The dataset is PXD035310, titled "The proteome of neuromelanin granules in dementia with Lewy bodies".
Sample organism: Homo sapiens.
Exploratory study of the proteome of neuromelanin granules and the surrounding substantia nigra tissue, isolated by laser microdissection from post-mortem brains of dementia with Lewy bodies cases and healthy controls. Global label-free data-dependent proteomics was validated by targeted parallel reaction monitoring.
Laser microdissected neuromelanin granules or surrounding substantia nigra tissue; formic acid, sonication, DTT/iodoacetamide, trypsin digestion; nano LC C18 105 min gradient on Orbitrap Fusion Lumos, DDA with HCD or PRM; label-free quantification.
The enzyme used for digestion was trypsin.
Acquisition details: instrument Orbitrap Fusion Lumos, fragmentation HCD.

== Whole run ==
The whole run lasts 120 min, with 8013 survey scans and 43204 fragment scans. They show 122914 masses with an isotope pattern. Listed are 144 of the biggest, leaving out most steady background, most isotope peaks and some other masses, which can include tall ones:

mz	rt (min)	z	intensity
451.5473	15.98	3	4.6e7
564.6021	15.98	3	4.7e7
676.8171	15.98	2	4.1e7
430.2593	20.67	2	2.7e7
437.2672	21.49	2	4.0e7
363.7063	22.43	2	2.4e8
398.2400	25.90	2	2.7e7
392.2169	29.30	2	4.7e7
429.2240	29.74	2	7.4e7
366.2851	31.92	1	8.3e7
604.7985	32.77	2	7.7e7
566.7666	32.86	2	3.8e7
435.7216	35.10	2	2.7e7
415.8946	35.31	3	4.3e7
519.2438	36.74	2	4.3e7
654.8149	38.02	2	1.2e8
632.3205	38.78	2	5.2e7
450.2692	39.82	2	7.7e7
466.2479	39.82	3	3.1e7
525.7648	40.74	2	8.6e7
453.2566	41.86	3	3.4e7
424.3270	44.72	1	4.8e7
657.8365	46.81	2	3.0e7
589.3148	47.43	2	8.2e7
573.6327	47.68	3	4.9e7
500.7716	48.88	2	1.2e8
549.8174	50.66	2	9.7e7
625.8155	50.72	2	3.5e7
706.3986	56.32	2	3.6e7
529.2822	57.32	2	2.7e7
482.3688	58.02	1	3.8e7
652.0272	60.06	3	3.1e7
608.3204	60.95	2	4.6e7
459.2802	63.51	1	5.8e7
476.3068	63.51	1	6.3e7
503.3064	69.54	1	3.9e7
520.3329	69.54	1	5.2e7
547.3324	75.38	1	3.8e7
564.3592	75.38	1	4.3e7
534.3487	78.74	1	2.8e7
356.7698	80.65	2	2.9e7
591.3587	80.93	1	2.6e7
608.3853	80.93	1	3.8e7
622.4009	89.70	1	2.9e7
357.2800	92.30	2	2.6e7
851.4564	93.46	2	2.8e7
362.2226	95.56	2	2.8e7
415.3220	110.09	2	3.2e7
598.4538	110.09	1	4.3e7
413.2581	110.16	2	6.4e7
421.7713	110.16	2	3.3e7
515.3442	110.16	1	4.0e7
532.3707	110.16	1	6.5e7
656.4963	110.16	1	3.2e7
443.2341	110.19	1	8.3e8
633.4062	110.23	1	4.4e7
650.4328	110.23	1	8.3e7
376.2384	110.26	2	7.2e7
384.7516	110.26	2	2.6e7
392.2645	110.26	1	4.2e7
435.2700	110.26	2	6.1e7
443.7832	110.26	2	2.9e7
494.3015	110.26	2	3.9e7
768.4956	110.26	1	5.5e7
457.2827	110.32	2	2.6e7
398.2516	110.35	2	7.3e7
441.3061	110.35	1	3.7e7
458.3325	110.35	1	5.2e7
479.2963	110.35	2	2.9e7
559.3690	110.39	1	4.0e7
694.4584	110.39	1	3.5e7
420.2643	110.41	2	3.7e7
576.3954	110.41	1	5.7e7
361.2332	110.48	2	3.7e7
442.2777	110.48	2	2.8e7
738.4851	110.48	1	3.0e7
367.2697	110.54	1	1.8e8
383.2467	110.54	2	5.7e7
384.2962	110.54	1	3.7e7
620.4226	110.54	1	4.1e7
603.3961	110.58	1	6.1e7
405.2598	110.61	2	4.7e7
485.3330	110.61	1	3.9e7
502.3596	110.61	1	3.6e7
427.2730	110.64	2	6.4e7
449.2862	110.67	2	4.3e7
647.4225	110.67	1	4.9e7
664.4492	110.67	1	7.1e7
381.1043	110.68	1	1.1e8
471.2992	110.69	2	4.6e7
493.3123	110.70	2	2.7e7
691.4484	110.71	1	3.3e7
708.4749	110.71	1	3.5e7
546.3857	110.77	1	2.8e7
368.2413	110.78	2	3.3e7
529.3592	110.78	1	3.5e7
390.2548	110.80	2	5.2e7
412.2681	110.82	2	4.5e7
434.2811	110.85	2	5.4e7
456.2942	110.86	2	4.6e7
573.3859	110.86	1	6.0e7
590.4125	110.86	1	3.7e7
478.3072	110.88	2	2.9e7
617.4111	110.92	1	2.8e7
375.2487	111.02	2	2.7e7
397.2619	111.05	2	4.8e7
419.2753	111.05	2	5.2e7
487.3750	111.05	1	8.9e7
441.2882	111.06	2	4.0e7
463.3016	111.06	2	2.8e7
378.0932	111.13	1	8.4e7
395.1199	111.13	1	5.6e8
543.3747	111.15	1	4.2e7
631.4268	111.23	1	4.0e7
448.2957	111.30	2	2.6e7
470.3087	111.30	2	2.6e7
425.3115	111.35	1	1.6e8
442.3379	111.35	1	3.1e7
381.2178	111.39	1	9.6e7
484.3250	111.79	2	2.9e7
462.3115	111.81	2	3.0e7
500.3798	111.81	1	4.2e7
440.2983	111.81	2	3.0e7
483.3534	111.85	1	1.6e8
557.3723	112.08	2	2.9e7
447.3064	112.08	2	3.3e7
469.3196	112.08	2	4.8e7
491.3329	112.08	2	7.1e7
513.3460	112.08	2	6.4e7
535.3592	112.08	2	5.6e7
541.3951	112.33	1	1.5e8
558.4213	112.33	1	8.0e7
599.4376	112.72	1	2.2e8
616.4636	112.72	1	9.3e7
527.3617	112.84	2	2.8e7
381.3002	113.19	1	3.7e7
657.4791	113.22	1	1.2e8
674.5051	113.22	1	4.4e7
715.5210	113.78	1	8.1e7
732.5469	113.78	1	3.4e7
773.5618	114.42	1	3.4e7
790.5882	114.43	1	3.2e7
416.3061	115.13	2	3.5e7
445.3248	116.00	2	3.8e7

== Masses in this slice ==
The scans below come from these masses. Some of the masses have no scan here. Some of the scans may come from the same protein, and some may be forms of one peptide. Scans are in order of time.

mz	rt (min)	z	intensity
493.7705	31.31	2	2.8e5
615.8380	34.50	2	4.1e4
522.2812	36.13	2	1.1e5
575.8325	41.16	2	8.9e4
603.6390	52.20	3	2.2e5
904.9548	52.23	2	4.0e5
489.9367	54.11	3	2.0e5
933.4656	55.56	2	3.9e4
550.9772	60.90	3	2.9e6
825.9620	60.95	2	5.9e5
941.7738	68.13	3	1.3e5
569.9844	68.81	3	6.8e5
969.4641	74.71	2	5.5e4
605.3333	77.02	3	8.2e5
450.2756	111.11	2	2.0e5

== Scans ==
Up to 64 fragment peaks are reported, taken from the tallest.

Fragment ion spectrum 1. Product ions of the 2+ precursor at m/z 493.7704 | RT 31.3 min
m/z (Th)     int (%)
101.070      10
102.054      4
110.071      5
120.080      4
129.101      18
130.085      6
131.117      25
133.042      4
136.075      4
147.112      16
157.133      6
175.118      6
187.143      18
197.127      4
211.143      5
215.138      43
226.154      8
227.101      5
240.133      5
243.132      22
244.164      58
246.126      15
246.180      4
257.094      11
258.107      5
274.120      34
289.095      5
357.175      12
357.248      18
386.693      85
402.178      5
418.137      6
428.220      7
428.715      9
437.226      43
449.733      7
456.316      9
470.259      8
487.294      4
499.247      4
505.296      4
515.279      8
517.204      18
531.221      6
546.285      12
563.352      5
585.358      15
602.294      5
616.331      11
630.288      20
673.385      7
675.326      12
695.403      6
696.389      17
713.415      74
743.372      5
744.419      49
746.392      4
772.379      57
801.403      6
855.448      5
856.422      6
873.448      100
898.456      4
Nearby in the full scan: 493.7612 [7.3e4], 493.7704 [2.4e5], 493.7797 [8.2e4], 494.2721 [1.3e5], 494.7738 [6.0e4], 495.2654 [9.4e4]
Candidates: {"IC[Carbamidomethyl]QEVLPK": "very strong, 99%"}
Source protein: Protein NipSnap homolog 2 (NIPSNAP2, O75323)
Fragment assignments: 873.448 [y7] | 713.415 [y6] | 244.164 [y2] | 437.226 [y7++] | 274.120 [b2] | 630.288 [b5] | 129.101 [y1-H2O] | 357.248 [y3] | 517.204 [int C[Carbamidomethyl]QEV] | 696.389 [y6-NH3] | 147.112 [y1] | 246.126 [a2] | 585.358 [y5] | 357.175 [int QEV] | 101.070 [imm(Q)] | 428.715 [y7-NH3++] | 456.316 [y4] | 470.259 [int QEVL] | 226.154 [y2-H2O] | 428.220 [y7-H2O++] | 695.403 [y6-H2O] | 531.221 [b4] | 418.137 [int C[Carbamidomethyl]QE] | 856.422 [y7-NH3] | 130.085 [y1-NH3] | 258.107 [int QE] | 289.095 [int C[Carbamidomethyl]Q] | 211.143 [int LP] | 602.294 [a5] | 743.372 [b6] | 402.178 [b3] | 102.054 [imm(E)] | 133.042 [imm(C(cam))]

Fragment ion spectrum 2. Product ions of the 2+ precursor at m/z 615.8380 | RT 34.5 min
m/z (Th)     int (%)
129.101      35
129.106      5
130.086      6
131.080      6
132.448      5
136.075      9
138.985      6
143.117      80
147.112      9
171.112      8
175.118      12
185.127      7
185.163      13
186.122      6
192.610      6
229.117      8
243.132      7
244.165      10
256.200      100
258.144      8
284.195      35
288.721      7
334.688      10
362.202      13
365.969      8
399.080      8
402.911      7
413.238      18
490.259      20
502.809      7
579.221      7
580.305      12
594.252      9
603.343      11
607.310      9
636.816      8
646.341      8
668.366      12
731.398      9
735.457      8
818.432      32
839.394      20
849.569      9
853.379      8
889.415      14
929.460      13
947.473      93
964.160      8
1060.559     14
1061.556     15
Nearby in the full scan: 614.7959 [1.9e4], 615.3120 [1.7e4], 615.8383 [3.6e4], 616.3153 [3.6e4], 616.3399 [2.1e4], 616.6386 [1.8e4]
Candidates: {"[Carbamidomethyl]-LLESQLQSQK": "strong, 85%", "none of these": "very weak, 15%"}
Source protein: Unconventional myosin-Va (MYO5A, Q9Y4I1)
Fragment assignments: 256.200 [a2] | 947.473 [y8] | 143.117 [a1] | 129.101 [y1-H2O] | 284.195 [b2] | 818.432 [y7] | 490.259 [y4] | 413.238 [b3] | 1061.556 [y9 isotope] | 1060.559 [y9] | 929.460 [y8-H2O] | 362.202 [y3] | 603.343 [y5] | 147.112 [y1] | 731.398 [y6] | 258.144 [y2-NH3] | 171.112 [b1] | 243.132 [int LE] | 130.086 [y1-NH3]

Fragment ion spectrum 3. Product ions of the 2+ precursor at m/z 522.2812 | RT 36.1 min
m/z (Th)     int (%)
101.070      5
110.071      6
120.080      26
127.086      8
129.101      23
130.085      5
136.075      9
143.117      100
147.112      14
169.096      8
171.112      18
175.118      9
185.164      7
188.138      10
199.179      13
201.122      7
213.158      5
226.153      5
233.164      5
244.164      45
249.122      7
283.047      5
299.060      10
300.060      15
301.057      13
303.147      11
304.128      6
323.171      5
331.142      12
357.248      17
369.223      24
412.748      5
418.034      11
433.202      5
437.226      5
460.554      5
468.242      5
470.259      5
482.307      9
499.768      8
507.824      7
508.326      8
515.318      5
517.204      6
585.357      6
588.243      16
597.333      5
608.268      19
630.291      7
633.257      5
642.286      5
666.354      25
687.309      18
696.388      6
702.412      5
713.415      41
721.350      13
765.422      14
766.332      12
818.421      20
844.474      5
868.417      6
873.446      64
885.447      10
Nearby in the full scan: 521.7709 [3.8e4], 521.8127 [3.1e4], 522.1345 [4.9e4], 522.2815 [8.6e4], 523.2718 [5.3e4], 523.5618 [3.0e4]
Relative to scan 1, this peptide measures about 57.02 Da heavier. The peaks in common include that scan's y1, y2, y3, y5, y6, y7 and y7++. Moved by the same mass: that scan's b2 to 331.142, b4 to 588.243, b5 to 687.309.
Candidates: {"[Carbamidomethyl]-IC[Carbamidomethyl]QEVLPK": "strong, 90%"}
Source protein: Protein NipSnap homolog 2 (NIPSNAP2, O75323)
Fragment assignments: 143.117 [a1] | 873.446 [y7] | 244.164 [y2] | 713.415 [y6] | 129.101 [y1-H2O] | 687.309 [b5] | 171.112 [b1] | 357.248 [y3] | 588.243 [b4] | 147.112 [y1] | 331.142 [b2] | 303.147 [a2] | 185.164 [int VL-CO] | 696.388 [y6-NH3] | 517.204 [int C[Carbamidomethyl]QEV] | 585.357 [y5] | 437.226 [y7++] | 130.085 [y1-NH3] | 213.158 [int VL] | 470.259 [int QEVL] | 226.153 [y2-H2O] | 101.070 [imm(Q)]

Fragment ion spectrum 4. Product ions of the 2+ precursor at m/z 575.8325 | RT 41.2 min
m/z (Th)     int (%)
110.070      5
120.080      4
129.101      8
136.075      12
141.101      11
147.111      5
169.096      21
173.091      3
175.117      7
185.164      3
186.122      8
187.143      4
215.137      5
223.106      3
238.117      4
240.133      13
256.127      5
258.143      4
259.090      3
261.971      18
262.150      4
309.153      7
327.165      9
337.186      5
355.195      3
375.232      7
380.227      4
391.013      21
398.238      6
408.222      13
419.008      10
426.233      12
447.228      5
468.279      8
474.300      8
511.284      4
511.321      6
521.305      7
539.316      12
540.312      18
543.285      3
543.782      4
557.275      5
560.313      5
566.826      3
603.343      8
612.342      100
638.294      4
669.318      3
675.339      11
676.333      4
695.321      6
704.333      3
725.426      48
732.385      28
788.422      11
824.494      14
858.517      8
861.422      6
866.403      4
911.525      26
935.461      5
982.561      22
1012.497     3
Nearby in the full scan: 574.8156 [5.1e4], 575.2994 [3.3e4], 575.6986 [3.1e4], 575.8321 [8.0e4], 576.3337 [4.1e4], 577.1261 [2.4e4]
Candidates: {"APASVLPAATPR": "very strong, 99%"}
Source protein: cAMP-dependent protein kinase type II-alpha regulatory subunit (PRKAR2A, P13861)
Fragment assignments: 612.342 [y6] | 725.426 [y7] | 911.525 [y9] | 982.561 [y10] | 169.096 [b2] | 540.312 [y11++] | 824.494 [y8] | 408.222 [b5-H2O] | 240.133 [b3] | 426.233 [b5] | 539.316 [b6] | 141.101 [a2] | 327.165 [b4] | 468.279 [int PASVL] | 175.117 [y1] | 309.153 [b4-H2O] | 521.305 [b6-H2O] | 398.238 [a5] | 511.321 [a6] | 256.127 [int PAS] | 258.143 [int ASV] | 238.117 [int PAS-H2O] | 355.195 [int PASV] | 566.826 [precursor-H2O++] | 173.091 [int AT]
Another precursor seems to contribute: LTM[Oxidation]LDIASNR (2+, m/z 575.30): 215.137 [b2] | 447.228 [y4] | 560.313 [y5] | 675.339 [y6] | 788.422 [y7] | 935.461 [y8]

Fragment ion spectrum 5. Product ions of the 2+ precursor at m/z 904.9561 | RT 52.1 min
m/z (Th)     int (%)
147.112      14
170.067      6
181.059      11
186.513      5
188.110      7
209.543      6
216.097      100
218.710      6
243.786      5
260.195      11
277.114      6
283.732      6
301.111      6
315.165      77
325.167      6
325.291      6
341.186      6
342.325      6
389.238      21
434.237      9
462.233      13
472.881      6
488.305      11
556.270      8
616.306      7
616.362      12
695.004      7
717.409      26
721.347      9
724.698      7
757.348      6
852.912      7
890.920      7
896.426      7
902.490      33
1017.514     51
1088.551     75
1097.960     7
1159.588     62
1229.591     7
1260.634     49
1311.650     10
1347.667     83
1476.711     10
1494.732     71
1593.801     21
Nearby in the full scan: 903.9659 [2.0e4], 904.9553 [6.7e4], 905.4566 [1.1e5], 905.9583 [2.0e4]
Candidates: {"SQVFSTAADGQTQVEIK": "very strong, 99%"}
Source protein: Stress-70 protein, mitochondrial (HSPA9, P38646)
Fragment assignments: 216.097 [b2] | 1347.667 [y13] | 315.165 [b3] | 1088.551 [y10] | 1494.732 [y14] | 1159.588 [y11] | 1017.514 [y9] | 1260.634 [y12] | 902.490 [y8] | 717.409 [y6] | 1593.801 [y15] | 389.238 [y3] | 147.112 [y1] | 462.233 [b4] | 616.362 [y5] | 260.195 [y2] | 488.305 [y4] | 1476.711 [y14-H2O] | 721.347 [b7] | 434.237 [a4] | 852.912 [y16-NH3++] | 301.111 [int DGQ]

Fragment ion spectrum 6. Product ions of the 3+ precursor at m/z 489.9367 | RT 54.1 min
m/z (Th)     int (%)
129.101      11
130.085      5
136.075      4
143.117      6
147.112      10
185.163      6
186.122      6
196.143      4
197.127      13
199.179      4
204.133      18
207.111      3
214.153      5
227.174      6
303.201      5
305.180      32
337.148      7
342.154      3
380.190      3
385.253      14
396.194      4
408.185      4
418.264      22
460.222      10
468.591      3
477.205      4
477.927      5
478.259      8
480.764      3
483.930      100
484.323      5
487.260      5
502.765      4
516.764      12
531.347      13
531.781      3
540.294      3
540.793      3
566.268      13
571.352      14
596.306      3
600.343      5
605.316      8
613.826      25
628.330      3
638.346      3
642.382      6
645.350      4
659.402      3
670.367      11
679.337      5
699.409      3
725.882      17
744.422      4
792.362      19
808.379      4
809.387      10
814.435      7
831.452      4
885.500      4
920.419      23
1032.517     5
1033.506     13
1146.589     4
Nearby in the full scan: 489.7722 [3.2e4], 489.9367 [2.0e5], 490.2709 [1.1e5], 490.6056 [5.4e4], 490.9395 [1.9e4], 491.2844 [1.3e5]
Candidates: {"QLFH[Carbamidomethyl]PEQLITGK": "weak, 45%", "QIFH[Carbamidomethyl]PEQLITGK": "weak, 45%"}
The sequence fits with Ile and with Leu.
Source protein: Tubulin alpha-1A chain (TUBA1A, Q71U36) (or a close relative)
Fragment assignments (top candidate): 483.930 [precursor-H2O+++] | 305.180 [y3] | 613.826 [y10++] | 920.419 [b7-NH3] | 418.264 [y4] | 792.362 [b6-NH3] | 204.133 [y2] | 1033.506 [b8-NH3] | 566.268 [b4-NH3] | 531.347 [y5] | 516.764 [b8-H2O++] | 129.101 [y1-H2O] | 670.367 [y11++] | 809.387 [b6] | 460.222 [b7-H2O++] | 147.112 [y1] | 605.316 [y10-NH3++] | 186.122 [y2-H2O] | 642.382 [y6-NH3] | 227.174 [int LI] | 214.153 [a2] | 130.085 [y1-NH3] | 1032.517 [b8-H2O] | 396.194 [b6-H2O++] | 199.179 [int LI-CO] | 885.500 [y8] | 1146.589 [b9-NH3] | 659.402 [y6] | 342.154 [int FH[Carbamidomethyl]] | 531.781 [y9-NH3++] | 540.793 [y9++ isotope] | 540.294 [y9++]

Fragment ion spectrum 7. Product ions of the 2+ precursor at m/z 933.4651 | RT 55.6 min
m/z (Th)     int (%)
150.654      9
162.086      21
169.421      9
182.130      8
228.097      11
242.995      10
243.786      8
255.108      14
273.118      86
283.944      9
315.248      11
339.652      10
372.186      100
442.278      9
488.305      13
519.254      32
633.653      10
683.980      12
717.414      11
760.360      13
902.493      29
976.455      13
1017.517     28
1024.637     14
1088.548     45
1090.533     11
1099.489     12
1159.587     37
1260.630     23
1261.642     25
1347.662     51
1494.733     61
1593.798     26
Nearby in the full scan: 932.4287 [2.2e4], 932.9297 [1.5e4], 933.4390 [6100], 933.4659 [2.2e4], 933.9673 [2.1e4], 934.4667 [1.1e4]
Compared with scan 5, the neutral mass is about 57.02 Da heavier. Shared peaks include scan 5's y8, y9, y10, y11, y12, y13, y14 and y15. Shifted by that mass: that scan's b2 to 273.118, b3 to 372.186, b4 to 519.254.
Candidates: {"[Carbamidomethyl]-SQVFSTAADGQTQVEIK": "moderate, 75%", "none of these": "very weak, 25%"}
Source protein: Stress-70 protein, mitochondrial (HSPA9, P38646), if the peptide is right
Fragment assignments: 372.186 [b3] | 273.118 [b2] | 1494.733 [y14] | 1347.662 [y13] | 1088.548 [y10] | 1159.587 [y11] | 519.254 [b4] | 902.493 [y8] | 1017.517 [y9] | 1593.798 [y15] | 1261.642 [y12 isotope] | 1260.630 [y12] | 255.108 [b2-H2O] | 488.305 [y4] | 760.360 [b7-H2O] | 717.414 [y6]

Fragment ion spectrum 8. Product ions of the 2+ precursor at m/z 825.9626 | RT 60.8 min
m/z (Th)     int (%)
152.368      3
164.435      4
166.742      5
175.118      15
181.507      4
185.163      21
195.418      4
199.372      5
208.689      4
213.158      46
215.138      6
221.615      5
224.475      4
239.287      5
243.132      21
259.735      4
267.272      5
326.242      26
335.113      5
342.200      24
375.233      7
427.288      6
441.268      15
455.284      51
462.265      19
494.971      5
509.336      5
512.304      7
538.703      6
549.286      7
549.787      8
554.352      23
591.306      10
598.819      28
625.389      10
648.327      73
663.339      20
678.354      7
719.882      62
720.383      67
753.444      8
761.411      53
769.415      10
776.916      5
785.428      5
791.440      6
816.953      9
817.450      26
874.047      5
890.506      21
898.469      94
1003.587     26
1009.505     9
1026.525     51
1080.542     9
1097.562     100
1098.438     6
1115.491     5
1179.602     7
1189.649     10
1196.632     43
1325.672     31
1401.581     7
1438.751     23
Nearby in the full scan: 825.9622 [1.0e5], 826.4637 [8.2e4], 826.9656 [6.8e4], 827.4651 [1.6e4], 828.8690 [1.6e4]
Candidates: {"LVLEVAQHLGESTVR": "very strong, 99%"}
Source protein: ATP synthase F(1) complex subunit beta, mitochondrial (ATP5F1B, P06576)
Fragment assignments: 1097.562 [y10] | 898.469 [y8] | 648.327 [y6] | 720.383 [y13++ isotope] | 719.882 [y13++] | 761.411 [y7] | 455.284 [b4] | 1026.525 [y9] | 213.158 [b2] | 1196.632 [y11] | 1325.672 [y12] | 598.819 [y11++] | 1003.587 [b9] | 817.450 [precursor-NH3++] | 326.242 [b3] | 342.200 [int VLE] | 1438.751 [y13] | 554.352 [b5] | 890.506 [b8] | 185.163 [a2] | 243.132 [int LE] | 663.339 [y12++] | 462.265 [y4] | 175.118 [y1] | 441.268 [int VLEV] | 1189.649 [b11] | 769.415 [y14++] | 591.306 [y5] | 625.389 [b6] | 1080.542 [y10-NH3] | 816.953 [precursor-H2O++] | 1009.505 [y9-NH3] | 753.444 [b7] | 549.787 [y10++ isotope] | 1179.602 [y11-NH3] | 375.233 [y3] | 549.286 [y10++] | 427.288 [a4] | 215.138 [int LE-CO]

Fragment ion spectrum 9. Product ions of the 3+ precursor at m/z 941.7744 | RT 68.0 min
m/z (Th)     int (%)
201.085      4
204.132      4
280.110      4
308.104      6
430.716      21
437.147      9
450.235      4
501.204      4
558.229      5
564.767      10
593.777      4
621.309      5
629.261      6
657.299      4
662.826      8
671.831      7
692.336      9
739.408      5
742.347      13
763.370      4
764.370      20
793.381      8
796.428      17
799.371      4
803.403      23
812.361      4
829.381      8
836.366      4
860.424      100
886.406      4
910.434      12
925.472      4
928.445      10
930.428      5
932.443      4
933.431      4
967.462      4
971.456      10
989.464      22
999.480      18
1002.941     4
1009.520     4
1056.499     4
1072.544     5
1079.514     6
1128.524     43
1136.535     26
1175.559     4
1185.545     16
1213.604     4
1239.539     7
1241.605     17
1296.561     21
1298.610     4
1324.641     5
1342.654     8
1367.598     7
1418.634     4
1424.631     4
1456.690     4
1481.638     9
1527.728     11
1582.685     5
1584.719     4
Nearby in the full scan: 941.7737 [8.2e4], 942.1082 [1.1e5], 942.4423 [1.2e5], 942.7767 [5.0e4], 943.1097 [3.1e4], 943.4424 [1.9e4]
Candidates: unknown

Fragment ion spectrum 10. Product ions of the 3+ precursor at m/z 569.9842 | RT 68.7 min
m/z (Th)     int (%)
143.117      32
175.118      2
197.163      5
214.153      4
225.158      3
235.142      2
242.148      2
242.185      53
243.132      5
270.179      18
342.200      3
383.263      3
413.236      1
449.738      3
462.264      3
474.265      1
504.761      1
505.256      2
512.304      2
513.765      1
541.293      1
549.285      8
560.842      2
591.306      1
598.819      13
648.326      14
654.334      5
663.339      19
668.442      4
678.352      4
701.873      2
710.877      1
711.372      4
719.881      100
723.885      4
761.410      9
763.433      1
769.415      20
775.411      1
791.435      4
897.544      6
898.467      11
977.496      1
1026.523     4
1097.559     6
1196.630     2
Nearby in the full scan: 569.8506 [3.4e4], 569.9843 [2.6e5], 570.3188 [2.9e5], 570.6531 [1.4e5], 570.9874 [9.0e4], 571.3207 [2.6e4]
Compared with scan 8, this peptide measures about 57.02 Da heavier. Shared peaks include that scan's y9, y10, y10++, y11, y11++, y12++, y13++ and y14++. Moved by the same mass: scan 8's b2 to 270.179, b3 to 383.263, b4 to 512.304.
Candidates: {"[Carbamidomethyl]-LVLEVAQHLGESTVR": "moderate, 75%", "none of these": "very weak, 25%"}
Source protein: ATP synthase F(1) complex subunit beta, mitochondrial (ATP5F1B, P06576), if the peptide is right
Fragment assignments: 719.881 [y13++] | 242.185 [a2] | 143.117 [a1] | 769.415 [y14++] | 663.339 [y12++] | 270.179 [b2] | 648.326 [y6] | 598.819 [y11++] | 898.467 [y8] | 761.410 [y7] | 549.285 [y10++] | 1097.559 [y10] | 243.132 [int LE] | 654.334 [y12-H2O++] | 1026.523 [y9] | 711.372 [y13-NH3++] | 342.200 [int VLE] | 383.263 [b3] | 449.738 [y8++] | 462.264 [y4] | 512.304 [b4] | 505.256 [y9-NH3++] | 1196.630 [y11] | 175.118 [y1] | 504.761 [y9-H2O++] | 591.306 [y5] | 710.877 [y13-H2O++] | 513.765 [y9++] | 413.236 [int LEVA] | 474.265 [b8++]

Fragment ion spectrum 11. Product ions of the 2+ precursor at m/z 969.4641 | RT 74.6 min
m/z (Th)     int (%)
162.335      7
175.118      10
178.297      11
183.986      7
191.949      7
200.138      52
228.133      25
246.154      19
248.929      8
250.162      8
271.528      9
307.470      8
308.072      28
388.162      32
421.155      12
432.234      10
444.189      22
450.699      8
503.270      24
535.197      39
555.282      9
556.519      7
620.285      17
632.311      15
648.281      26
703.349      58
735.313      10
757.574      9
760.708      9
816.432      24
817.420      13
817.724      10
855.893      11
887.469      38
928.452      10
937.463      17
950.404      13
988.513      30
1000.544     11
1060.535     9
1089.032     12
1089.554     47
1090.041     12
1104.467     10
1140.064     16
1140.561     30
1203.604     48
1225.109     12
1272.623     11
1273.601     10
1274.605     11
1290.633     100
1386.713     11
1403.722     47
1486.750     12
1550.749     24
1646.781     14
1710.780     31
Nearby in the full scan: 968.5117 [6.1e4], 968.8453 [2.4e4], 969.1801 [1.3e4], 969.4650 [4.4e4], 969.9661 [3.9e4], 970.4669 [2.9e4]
Candidates: {"[Carbamidomethyl]-AVC[Carbamidomethyl]M[Oxidation]LSNTTAIAEAWAR": "moderate, 70%", "none of these": "very weak, 30%"}
Source protein: Tubulin alpha-1A chain (TUBA1A, Q71U36) (or a close relative), if the peptide is right
Fragment assignments: 1290.633 [y12] | 703.349 [y6] | 200.138 [a2] | 1203.604 [y11] | 1089.554 [y10] | 1403.722 [y13] | 535.197 [b4] | 887.469 [y8] | 388.162 [b3] | 1710.780 [y15] | 988.513 [y9] | 308.072 [int C[Carbamidomethyl]M[Oxidation]] | 648.281 [b5] | 228.133 [b2] | 503.270 [y4] | 816.432 [y7] | 1550.749 [y14] | 246.154 [y2] | 620.285 [a5] | 937.463 [precursor-CH4SO++] | 632.311 [y5] | 1646.781 [y15-CH4SO] | 950.404 [b8] | 421.155 [int C[Carbamidomethyl]M[Oxidation]L] | 1486.750 [y14-CH4SO] | 1274.605 [y12-NH3 isotope] | 1272.623 [y12-H2O] | 855.893 [y15++] | 1273.601 [y12-NH3] | 735.313 [b6] | 432.234 [y3] | 1104.467 [b10-H2O] | 175.118 [y1]

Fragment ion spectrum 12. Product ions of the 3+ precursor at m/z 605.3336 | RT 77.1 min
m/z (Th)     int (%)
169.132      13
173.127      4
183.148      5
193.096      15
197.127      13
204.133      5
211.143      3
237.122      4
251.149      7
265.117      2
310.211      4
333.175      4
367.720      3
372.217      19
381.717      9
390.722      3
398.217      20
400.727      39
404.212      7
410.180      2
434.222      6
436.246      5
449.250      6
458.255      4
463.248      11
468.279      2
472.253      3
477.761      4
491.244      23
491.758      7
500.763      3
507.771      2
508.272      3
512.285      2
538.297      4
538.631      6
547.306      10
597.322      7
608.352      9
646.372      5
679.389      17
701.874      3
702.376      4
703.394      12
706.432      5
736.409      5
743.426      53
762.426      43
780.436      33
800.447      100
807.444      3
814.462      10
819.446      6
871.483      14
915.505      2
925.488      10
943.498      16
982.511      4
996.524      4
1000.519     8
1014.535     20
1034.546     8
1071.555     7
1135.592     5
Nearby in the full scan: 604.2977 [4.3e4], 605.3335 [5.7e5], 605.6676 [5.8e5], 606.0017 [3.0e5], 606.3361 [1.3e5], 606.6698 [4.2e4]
Candidates: {"IHFPLATYAPVISAE[Carbamidomethyl]K": "weak, 45%", "IHFPLATYAPVISAEK[Carbamidomethyl]": "very weak, 30%", "none of these": "very weak, 25%"}
Too few site-determining ions to place the modification firmly.
Source protein: Tubulin alpha-1A chain (TUBA1A, Q71U36) (or a close relative), if the peptide is right
Fragment assignments (top candidate): 800.447 [y7] | 762.426 [b7-H2O] | 400.727 [y7++] | 780.436 [b7] | 491.244 [y4] | 398.217 [b3] | 1014.535 [b9] | 679.389 [b6] | 943.498 [b8] | 871.483 [y8] | 169.132 [int PV-CO] | 197.127 [int PV] | 703.394 [y6] | 463.248 [b8-H2O++] | 925.488 [b8-H2O] | 608.352 [b5] | 381.717 [b7-H2O++] | 1034.546 [y9] | 251.149 [b2] | 404.212 [y3] | 183.148 [int PL-CO] | 436.246 [y8++] | 1135.592 [y10] | 310.211 [int PVI] | 333.175 [y2] | 237.122 [y4-H2O++] | 996.524 [b9-H2O] | 472.253 [b8++] | 211.143 [int PL] | 390.722 [b7++] | 265.117 [int TY] | 507.771 [b9++] | 468.279 [int PVISA] | 915.505 [a8]

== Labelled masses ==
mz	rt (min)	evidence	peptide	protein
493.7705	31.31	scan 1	IC[Carbamidomethyl]QEVLPK	NIPSNAP2
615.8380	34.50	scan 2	[Carbamidomethyl]-LLESQLQSQK	MYO5A
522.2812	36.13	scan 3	[Carbamidomethyl]-IC[Carbamidomethyl]QEVLPK	NIPSNAP2
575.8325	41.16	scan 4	APASVLPAATPR	PRKAR2A
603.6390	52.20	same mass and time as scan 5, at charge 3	SQVFSTAADGQTQVEIK	HSPA9
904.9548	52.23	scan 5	SQVFSTAADGQTQVEIK	HSPA9
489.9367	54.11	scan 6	QLFH[Carbamidomethyl]PEQLITGK (I or L uncertain)	TUBA1A (or a close relative)
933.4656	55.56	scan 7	[Carbamidomethyl]-SQVFSTAADGQTQVEIK (uncertain)	HSPA9, if the peptide is right
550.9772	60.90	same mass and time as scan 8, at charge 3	LVLEVAQHLGESTVR	ATP5F1B
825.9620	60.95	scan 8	LVLEVAQHLGESTVR	ATP5F1B
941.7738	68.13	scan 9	unassigned	-
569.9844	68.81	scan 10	[Carbamidomethyl]-LVLEVAQHLGESTVR (uncertain)	ATP5F1B, if the peptide is right
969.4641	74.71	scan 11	[Carbamidomethyl]-AVC[Carbamidomethyl]M[Oxidation]LSNTTAIAEAWAR (uncertain)	TUBA1A (or a close relative), if the peptide is right
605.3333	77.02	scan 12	IHFPLATYAPVISAE[Carbamidomethyl]K (only a guess)	TUBA1A (or a close relative), if the peptide is right
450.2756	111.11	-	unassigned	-